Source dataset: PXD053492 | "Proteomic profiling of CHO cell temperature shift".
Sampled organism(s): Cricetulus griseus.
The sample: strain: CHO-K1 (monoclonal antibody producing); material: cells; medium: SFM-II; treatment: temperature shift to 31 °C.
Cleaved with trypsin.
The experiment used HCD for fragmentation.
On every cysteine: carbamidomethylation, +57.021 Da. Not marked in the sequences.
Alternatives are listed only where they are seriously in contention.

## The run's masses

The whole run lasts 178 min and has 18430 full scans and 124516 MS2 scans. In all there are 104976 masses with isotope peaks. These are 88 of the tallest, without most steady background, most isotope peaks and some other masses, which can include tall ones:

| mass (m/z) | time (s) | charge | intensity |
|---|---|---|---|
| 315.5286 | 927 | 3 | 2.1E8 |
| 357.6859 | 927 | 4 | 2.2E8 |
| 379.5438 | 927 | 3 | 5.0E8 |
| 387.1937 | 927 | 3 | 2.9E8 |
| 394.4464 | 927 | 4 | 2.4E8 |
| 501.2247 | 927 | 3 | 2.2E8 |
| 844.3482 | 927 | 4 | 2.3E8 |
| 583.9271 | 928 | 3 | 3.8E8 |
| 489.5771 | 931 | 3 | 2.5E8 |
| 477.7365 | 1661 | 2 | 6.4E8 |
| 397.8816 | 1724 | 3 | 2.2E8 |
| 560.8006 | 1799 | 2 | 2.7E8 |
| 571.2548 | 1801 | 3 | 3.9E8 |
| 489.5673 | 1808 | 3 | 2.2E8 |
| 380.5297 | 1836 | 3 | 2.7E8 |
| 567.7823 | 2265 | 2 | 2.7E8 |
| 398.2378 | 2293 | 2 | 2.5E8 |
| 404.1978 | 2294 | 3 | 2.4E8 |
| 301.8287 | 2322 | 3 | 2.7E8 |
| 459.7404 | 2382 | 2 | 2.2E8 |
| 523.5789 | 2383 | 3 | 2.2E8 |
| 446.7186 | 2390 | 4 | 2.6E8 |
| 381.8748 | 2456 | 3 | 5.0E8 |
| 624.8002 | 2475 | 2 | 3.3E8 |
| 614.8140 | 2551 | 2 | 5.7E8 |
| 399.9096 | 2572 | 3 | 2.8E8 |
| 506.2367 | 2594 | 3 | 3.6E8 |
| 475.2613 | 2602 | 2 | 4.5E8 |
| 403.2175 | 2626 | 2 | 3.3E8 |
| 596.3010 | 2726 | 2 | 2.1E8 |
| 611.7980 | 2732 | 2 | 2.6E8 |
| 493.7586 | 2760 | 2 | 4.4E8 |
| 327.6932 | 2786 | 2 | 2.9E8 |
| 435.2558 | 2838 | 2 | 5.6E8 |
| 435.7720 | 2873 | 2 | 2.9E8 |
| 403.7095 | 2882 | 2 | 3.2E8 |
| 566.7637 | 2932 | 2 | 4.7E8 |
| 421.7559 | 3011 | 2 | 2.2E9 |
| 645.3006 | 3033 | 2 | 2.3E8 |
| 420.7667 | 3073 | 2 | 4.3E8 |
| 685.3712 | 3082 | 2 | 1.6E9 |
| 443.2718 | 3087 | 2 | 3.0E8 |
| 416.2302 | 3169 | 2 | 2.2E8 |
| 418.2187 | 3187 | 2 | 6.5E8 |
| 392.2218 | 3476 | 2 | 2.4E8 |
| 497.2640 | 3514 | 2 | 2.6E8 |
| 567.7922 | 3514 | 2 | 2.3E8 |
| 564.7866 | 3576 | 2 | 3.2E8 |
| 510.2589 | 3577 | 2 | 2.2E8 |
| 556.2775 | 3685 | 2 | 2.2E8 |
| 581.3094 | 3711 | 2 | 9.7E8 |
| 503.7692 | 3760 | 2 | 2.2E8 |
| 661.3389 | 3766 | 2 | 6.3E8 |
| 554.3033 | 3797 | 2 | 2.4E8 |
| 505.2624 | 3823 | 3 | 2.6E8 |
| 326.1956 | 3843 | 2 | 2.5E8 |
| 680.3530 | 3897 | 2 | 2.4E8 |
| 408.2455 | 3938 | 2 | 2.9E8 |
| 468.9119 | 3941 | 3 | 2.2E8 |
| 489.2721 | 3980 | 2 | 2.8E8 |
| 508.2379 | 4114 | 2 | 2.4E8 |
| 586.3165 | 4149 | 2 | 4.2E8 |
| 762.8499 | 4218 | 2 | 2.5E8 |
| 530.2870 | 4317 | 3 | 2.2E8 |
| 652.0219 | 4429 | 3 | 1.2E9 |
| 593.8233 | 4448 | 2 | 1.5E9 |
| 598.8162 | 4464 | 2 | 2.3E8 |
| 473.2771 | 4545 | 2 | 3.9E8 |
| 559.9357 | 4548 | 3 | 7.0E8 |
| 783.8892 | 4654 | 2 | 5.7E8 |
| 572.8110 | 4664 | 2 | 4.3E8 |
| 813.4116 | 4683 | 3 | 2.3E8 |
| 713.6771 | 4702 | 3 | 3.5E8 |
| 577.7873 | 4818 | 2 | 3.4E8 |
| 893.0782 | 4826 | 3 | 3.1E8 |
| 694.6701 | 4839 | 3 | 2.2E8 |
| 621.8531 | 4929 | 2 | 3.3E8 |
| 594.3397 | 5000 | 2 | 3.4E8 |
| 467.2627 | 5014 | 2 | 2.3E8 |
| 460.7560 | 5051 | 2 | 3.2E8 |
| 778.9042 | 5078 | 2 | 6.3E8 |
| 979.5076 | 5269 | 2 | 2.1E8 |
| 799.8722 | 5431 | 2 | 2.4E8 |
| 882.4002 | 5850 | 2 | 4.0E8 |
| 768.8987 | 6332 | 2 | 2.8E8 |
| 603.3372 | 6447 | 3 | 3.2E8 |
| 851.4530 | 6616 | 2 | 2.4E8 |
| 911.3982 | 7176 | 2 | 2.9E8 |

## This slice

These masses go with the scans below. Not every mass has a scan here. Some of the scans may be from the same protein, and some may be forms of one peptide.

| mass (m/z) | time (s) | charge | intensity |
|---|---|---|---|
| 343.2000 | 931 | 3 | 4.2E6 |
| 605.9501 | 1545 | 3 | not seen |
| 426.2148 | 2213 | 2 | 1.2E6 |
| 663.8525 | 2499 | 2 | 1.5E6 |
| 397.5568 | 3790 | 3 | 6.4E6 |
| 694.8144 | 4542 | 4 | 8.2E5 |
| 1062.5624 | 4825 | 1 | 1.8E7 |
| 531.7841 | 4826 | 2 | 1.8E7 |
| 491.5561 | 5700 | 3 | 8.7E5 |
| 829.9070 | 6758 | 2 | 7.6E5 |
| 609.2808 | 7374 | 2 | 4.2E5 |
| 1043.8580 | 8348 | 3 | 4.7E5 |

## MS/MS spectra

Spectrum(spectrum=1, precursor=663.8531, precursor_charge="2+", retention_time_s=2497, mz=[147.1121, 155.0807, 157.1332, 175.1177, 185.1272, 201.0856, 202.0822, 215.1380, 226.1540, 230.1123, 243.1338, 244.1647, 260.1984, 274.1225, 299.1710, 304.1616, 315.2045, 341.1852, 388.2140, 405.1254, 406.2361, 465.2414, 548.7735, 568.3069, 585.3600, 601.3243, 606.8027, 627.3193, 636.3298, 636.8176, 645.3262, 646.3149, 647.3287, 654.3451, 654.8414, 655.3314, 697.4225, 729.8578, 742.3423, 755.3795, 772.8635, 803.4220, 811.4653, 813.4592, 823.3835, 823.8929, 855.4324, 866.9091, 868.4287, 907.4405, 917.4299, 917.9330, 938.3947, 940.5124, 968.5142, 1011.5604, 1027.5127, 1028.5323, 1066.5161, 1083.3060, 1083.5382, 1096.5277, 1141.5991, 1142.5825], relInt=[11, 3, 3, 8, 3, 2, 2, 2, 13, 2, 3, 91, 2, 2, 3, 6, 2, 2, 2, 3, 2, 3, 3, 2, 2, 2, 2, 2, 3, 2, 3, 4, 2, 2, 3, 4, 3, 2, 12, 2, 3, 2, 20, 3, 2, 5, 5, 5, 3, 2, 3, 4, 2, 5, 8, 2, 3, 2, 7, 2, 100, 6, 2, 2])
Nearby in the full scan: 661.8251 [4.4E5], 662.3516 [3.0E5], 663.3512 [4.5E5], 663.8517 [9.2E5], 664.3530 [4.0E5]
Peak annotations:
147.1121	y1
226.1540	y2-H2O
244.1647	y2
341.1852	y3-H2O
585.3600	y5
627.3193	b5
654.8414	parent-H2O²⁺
655.3314	parent-NH3²⁺
742.3423	b6
855.4324	b7
940.5124	a8
968.5142	b8
1066.5161	b9-NH3
1083.5382	b9
Hits:
1. RVQNEDLLDPK (99%)

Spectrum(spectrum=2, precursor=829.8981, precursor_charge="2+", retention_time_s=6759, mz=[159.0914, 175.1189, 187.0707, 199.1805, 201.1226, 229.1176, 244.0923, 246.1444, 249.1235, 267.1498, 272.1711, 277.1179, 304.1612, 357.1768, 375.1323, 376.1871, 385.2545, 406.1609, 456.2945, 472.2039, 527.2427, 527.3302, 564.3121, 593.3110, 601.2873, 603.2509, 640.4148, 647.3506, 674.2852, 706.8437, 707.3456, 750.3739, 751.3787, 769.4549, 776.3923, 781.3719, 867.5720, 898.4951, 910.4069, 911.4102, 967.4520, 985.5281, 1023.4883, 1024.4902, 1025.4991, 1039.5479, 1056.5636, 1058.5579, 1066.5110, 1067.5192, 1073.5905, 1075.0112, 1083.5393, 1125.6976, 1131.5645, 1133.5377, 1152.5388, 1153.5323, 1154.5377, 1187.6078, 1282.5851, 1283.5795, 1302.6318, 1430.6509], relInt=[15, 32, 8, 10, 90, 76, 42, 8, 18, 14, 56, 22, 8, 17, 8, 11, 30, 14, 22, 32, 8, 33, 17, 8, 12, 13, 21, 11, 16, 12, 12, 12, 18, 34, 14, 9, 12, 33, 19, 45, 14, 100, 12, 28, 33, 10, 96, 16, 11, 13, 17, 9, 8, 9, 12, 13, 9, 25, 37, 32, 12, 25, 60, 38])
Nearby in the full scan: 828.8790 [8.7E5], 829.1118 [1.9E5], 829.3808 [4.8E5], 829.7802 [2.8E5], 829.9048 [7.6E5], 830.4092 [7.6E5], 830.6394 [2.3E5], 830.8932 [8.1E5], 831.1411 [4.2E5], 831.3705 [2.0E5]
Peak annotations:
175.1189	y1
201.1226	a2
229.1176	b2
244.0923	int(QD)
272.1711	y2
357.1768	b3
375.1323	int(QDM)
385.2545	y3
456.2945	y4
472.2039	b4
527.3302	y5
603.2509	b5
640.4148	y6
674.2852	b6
706.8437	y13-H2O²⁺
707.3456	y13-NH3²⁺
769.4549	y7
898.4951	y8
985.5281	y9
1039.5479	y10-NH3
1056.5636	y10
1187.6078	y11
1302.6318	y12
Hits:
1. DLQDMASEEIAALPR (99%)
Apparently also in the isolation window: VEFEELCADLFER [z=2] - y2 304.1612, b3 376.1871, y4 564.3121, y6 750.3739, y7 910.4069, y8 1023.4883, y9 1152.5388

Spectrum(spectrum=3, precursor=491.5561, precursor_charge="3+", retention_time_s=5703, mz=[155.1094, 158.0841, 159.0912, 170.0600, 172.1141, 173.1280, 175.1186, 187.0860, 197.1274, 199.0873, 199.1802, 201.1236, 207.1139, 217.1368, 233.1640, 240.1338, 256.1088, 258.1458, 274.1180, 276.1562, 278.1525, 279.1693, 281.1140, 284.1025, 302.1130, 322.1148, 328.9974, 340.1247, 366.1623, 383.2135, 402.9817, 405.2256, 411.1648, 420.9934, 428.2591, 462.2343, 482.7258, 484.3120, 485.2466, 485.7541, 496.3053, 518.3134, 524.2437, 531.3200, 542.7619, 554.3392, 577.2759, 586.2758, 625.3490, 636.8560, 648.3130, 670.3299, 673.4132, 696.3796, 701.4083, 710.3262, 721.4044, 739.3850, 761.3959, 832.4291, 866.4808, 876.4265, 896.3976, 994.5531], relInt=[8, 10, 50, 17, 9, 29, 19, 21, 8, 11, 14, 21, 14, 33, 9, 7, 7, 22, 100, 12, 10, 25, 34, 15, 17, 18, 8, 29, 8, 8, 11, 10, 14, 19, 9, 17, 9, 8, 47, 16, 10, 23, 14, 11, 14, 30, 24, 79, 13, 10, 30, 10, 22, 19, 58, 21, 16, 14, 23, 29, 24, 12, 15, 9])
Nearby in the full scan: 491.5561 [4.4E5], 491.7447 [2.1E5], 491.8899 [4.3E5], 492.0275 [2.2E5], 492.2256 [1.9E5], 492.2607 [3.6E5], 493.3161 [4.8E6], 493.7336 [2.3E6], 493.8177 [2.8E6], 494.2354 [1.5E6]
Peak annotations:
159.0912	imm. W
258.1458	y2-H2O
274.1180	a2
276.1562	y2
284.1025	b2-H2O
302.1130	b2
322.1148	int(SDH-H2O)
340.1247	int(SDH)
462.2343	y3
485.2466	y7²⁺
542.7619	y8²⁺
577.2759	y9-H2O²⁺
586.2758	y9²⁺
648.3130	y4
761.3959	y5
832.4291	y6
Hits:
1. DWSDHALWWEK (99%)

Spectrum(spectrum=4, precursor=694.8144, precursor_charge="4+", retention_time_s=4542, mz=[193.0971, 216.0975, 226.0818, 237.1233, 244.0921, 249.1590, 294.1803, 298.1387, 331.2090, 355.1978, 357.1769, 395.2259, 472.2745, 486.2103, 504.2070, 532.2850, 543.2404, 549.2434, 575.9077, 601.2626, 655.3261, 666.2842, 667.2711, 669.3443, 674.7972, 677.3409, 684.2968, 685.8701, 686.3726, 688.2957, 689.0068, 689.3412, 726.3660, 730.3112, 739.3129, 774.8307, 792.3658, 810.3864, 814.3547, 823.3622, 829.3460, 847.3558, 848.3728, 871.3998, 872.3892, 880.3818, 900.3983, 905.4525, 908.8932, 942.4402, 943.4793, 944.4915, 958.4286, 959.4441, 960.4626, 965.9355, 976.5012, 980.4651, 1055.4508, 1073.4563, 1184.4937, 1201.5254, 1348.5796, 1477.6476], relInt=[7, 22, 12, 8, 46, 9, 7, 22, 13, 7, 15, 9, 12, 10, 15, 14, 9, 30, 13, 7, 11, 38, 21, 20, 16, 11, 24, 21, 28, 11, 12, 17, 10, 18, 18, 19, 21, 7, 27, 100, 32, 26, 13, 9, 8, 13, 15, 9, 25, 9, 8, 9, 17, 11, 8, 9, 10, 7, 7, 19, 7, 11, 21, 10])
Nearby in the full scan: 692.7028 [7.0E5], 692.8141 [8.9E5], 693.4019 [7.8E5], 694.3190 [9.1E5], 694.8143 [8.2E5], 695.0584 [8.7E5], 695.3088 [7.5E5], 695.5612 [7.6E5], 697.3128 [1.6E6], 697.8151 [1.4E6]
Peak annotations:
216.0975	int(QD-CO)
244.0921	int(QD)
294.1803	y2
298.1387	int(PAE)
395.2259	y3
504.2070	b5-NH3
532.2850	y4
549.2434	y14³⁺
601.2626	y10²⁺
666.2842	b6-H2O
667.2711	b6-NH3
669.3443	y5
674.7972	y11²⁺
684.2968	b6
730.3112	y12-H2O²⁺
739.3129	y12²⁺
774.8307	y13²⁺
814.3547	y14-H2O²⁺
823.3622	y14²⁺
829.3460	b7-H2O
847.3558	b7
871.3998	y7
880.3818	y15²⁺
908.8932	y16²⁺
942.4402	b8-H2O
958.4286	y8
1055.4508	y9-H2O
1073.4563	y9
1184.4937	y10-NH3
1201.5254	y10
1348.5796	y11
1477.6476	y12
Hits:
1. QATYGYYLGNPAEFQDSSDHHTFK (90%)

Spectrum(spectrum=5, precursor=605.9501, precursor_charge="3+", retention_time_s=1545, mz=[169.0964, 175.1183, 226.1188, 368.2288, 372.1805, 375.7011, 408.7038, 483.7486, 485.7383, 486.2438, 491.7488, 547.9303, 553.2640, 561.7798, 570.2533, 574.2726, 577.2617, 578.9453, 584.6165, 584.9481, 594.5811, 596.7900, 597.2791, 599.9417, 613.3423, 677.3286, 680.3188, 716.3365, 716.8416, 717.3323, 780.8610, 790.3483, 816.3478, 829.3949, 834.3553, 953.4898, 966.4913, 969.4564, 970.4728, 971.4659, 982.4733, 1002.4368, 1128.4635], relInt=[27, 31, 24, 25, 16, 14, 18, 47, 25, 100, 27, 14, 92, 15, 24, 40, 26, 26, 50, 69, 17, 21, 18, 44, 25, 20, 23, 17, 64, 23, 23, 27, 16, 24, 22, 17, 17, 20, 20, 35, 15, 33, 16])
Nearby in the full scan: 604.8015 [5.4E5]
Peak annotations:
175.1183	y1
491.7488	y8²⁺
561.7798	y10-H2O²⁺
570.2533	b11²⁺
584.6165	parent-CH4SO³⁺
584.9481	parent-CH4SO³⁺+i
599.9417	parent-H2O³⁺
677.3286	y5
816.3478	b8-H2O
834.3553	b8
982.4733	y8
1002.4368	b10
Hits:
1. SREESSGTPAHQM[Oxidation]NLR (90%)

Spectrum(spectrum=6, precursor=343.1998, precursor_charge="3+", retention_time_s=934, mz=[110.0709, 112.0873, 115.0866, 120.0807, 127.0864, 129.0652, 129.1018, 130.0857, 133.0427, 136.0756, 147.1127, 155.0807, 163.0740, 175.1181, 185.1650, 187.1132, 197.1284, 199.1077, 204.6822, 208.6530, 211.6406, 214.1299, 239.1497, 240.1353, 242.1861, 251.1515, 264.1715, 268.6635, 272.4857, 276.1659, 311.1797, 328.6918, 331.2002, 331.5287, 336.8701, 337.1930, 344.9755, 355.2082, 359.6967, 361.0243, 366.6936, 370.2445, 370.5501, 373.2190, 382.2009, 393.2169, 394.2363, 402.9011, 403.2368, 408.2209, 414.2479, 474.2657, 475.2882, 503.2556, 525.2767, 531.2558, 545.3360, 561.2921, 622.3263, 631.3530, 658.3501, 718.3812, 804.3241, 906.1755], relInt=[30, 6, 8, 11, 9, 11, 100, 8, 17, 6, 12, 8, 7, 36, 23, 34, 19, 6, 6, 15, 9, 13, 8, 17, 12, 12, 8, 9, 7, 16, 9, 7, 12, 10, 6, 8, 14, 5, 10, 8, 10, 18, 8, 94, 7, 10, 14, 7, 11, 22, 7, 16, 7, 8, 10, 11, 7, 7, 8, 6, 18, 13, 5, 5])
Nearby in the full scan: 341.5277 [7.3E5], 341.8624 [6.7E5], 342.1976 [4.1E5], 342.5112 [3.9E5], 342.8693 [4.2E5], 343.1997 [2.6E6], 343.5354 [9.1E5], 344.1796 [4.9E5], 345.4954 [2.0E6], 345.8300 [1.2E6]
Peak annotations:
112.0873	imm. R-NH3
175.1181	y1
187.1132	y3²⁺
242.1861	b2
268.6635	b5-H2O²⁺
276.1659	y2
337.1930	parent-H2O³⁺
355.2082	y3-H2O
370.2445	b3
373.2190	y3
474.2657	y4
561.2921	y5
658.3501	y6
Hits:
1. LKQPSTPTR (99%)

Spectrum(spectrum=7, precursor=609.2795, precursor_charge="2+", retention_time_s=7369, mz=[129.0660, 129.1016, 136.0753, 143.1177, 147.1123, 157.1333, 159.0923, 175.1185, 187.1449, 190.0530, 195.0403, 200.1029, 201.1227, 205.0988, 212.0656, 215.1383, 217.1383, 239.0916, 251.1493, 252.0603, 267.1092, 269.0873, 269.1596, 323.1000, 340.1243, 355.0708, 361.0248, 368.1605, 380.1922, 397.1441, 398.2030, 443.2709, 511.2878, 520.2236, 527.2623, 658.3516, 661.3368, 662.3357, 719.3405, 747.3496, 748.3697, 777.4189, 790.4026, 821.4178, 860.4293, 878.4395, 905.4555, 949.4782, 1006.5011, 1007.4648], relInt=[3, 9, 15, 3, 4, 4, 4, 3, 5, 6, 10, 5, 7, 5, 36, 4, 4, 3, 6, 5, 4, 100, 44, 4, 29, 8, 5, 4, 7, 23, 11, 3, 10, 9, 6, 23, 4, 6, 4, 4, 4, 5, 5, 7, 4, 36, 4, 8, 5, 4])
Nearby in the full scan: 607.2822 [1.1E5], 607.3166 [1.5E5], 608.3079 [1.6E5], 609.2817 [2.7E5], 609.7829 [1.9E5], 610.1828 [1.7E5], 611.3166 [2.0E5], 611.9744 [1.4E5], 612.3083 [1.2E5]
Peak annotations:
175.1185	y1
323.1000	b3-NH3
340.1243	b3
397.1441	b4
821.4178	y6
860.4293	y7-H2O
878.4395	y7
Hits:
1. [Gln->pyro-Glu]-QNNGEFQEIR (90%)

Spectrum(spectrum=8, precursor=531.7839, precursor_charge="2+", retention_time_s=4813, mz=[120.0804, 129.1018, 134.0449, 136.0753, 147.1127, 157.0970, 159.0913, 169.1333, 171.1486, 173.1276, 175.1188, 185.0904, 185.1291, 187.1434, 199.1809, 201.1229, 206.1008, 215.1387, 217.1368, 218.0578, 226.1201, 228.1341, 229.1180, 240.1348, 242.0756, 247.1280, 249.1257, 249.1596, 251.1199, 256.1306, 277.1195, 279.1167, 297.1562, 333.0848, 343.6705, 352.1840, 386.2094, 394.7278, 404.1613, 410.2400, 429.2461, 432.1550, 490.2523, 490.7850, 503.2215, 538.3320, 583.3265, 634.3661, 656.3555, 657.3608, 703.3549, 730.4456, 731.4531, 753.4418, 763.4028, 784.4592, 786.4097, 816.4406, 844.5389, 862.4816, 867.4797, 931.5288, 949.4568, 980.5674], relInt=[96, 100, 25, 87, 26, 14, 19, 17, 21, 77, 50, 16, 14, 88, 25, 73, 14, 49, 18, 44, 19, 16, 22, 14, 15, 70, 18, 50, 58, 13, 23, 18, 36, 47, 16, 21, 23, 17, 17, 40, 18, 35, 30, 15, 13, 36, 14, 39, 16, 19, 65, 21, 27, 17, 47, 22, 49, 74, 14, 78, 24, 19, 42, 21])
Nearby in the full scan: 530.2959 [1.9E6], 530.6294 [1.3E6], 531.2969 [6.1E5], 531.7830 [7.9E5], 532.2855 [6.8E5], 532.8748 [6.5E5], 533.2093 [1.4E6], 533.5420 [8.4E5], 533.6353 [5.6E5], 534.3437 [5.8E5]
Peak annotations:
120.0804	imm. F
134.0449	y1
229.1180	y2-H2O
247.1280	y2
251.1199	a2
279.1167	b2
297.1562	int(PQA)
343.6705	b6-NH3²⁺
352.1840	b6²⁺
410.2400	int(PQAL)
656.3555	y6
703.3549	b6
784.4592	y7
816.4406	b7
931.5288	y8
Hits:
1. MFKPQALLD (99%)

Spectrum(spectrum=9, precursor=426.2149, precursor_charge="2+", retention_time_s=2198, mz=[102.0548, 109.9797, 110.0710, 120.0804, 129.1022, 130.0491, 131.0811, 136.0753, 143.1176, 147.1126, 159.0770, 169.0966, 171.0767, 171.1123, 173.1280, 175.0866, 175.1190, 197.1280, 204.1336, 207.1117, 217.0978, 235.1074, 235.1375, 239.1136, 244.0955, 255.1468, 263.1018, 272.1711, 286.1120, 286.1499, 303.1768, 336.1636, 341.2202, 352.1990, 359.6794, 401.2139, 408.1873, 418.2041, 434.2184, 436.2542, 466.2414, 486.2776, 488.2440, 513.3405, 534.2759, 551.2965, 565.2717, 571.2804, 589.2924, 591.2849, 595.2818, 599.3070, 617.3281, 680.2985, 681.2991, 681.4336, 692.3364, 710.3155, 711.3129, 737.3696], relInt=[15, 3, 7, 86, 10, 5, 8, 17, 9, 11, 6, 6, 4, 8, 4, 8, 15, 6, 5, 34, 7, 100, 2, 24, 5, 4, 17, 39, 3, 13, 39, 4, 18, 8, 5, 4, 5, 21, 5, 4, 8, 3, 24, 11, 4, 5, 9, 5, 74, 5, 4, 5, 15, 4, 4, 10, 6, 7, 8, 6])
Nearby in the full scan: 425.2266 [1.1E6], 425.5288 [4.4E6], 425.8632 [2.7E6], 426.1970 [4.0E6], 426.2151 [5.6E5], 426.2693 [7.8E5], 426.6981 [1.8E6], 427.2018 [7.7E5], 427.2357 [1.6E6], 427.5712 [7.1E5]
Peak annotations: no assignments
Hits: no peptide assigned

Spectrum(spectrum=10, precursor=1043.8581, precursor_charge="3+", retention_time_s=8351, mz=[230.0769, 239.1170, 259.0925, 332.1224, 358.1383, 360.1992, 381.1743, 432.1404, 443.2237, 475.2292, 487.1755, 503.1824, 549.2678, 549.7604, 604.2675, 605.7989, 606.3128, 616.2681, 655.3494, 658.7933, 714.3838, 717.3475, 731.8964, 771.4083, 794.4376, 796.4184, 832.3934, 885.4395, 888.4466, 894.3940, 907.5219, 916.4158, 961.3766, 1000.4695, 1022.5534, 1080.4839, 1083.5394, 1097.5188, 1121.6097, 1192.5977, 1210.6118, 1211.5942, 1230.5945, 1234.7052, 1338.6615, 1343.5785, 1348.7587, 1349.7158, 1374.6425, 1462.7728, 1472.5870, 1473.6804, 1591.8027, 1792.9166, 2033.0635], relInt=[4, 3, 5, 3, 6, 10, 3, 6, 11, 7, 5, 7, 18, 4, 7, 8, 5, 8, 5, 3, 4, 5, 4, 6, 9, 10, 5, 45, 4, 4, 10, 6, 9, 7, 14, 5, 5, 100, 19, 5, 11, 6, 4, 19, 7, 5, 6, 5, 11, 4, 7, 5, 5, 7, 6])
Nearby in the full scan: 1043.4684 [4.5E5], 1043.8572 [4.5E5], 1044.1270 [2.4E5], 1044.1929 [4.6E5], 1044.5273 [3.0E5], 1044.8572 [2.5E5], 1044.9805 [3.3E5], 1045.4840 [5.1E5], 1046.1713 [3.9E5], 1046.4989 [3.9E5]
Peak annotations:
259.0925	int(EE)
360.1992	y3
381.1743	int(PDPA)
443.2237	y8²⁺
475.2292	y4
487.1755	int(NNEE)
549.2678	y10²⁺
604.2675	y5
605.7989	y11²⁺
717.3475	y6
731.8964	b13²⁺
794.4376	b7
796.4184	b14²⁺
885.4395	y8
907.5219	b8
1000.4695	y9
1022.5534	b9
1080.4839	y10-NH3
1097.5188	y10
1121.6097	b10
1192.5977	y11-H2O
1210.6118	y11
1234.7052	b11
1338.6615	y12
1348.7587	b12
1462.7728	b13
1591.8027	b14
2033.0635	b18
Hits:
1. DTLITHLLDVLNNEEAQLPDPAIEDQGR (99%)

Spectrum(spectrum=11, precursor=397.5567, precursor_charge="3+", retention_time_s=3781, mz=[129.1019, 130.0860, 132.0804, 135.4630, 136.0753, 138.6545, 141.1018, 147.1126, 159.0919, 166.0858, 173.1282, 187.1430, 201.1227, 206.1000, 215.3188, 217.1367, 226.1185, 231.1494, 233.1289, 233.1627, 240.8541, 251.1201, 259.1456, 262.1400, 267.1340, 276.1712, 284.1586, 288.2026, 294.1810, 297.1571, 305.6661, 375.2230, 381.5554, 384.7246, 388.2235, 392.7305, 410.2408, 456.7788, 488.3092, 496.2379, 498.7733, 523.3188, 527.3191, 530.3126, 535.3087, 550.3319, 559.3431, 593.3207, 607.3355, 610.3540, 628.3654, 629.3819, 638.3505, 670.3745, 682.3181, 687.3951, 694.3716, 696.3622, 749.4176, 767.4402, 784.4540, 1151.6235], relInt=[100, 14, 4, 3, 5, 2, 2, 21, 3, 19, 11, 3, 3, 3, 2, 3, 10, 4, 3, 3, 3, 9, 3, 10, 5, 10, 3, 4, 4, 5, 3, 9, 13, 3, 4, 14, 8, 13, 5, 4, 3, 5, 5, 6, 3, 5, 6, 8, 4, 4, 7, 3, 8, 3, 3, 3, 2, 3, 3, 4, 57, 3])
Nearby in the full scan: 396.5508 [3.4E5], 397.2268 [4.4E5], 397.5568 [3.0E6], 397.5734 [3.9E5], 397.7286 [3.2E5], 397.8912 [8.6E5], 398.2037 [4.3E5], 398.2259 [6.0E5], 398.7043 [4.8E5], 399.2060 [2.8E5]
Relative to scan 8, this peptide measures about 128.10 Da heavier. Moved by the same mass: that scan's y1 to 262.1400 (y2 here), y2 to 375.2230 (y3 here), y6 to 784.4540 (y7 here).
Peak annotations:
129.1019	y1-H2O
130.0860	y1-NH3
147.1126	y1
251.1201	a2
262.1400	y2
297.1571	int(PQA)
375.2230	y3
392.7305	y7²⁺
410.2408	int(PQAL)
456.7788	y8²⁺
488.3092	y4
523.3188	int(PQALL)
530.3126	y9²⁺
559.3431	y5
638.3505	int(PQALLD)
670.3745	y6-NH3
784.4540	y7
Hits:
1. MFKPQALLDK (99%)

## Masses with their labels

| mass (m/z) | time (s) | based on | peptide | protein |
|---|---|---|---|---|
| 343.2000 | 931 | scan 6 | LKQPSTPTR | Map2k2 |
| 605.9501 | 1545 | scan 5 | SREESSGTPAHQM[Oxidation]NLR | Fermt2 |
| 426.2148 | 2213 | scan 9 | unknown | - |
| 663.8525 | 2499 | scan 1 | RVQNEDLLDPK | Dhx37 |
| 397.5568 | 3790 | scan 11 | MFKPQALLDK | Fermt2 |
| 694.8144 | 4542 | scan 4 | QATYGYYLGNPAEFQDSSDHHTFK | a variant or close relative of Rcn1 |
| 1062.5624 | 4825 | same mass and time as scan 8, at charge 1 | MFKPQALLD | Fermt2 |
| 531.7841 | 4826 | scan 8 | MFKPQALLD | Fermt2 |
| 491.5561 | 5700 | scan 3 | DWSDHALWWEK | Fermt2 |
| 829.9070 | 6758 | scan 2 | DLQDMASEEIAALPR | Mrps14 |
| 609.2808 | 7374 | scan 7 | [Gln->pyro-Glu]-QNNGEFQEIR | TP53-target gene 5 protein (G3HLT4) |
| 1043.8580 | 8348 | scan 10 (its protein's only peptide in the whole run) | DTLITHLLDVLNNEEAQLPDPAIEDQGR | Tango2 (rests on one peptide) |

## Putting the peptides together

- Scans 3, 5, 8 and 11: 4 peptides of Fermitin family homolog 2 isoform X2 (Fermt2, A0A8C2QEF2). These scans cover residues 57-67, 247-256 and 420-435 of its 691 residues.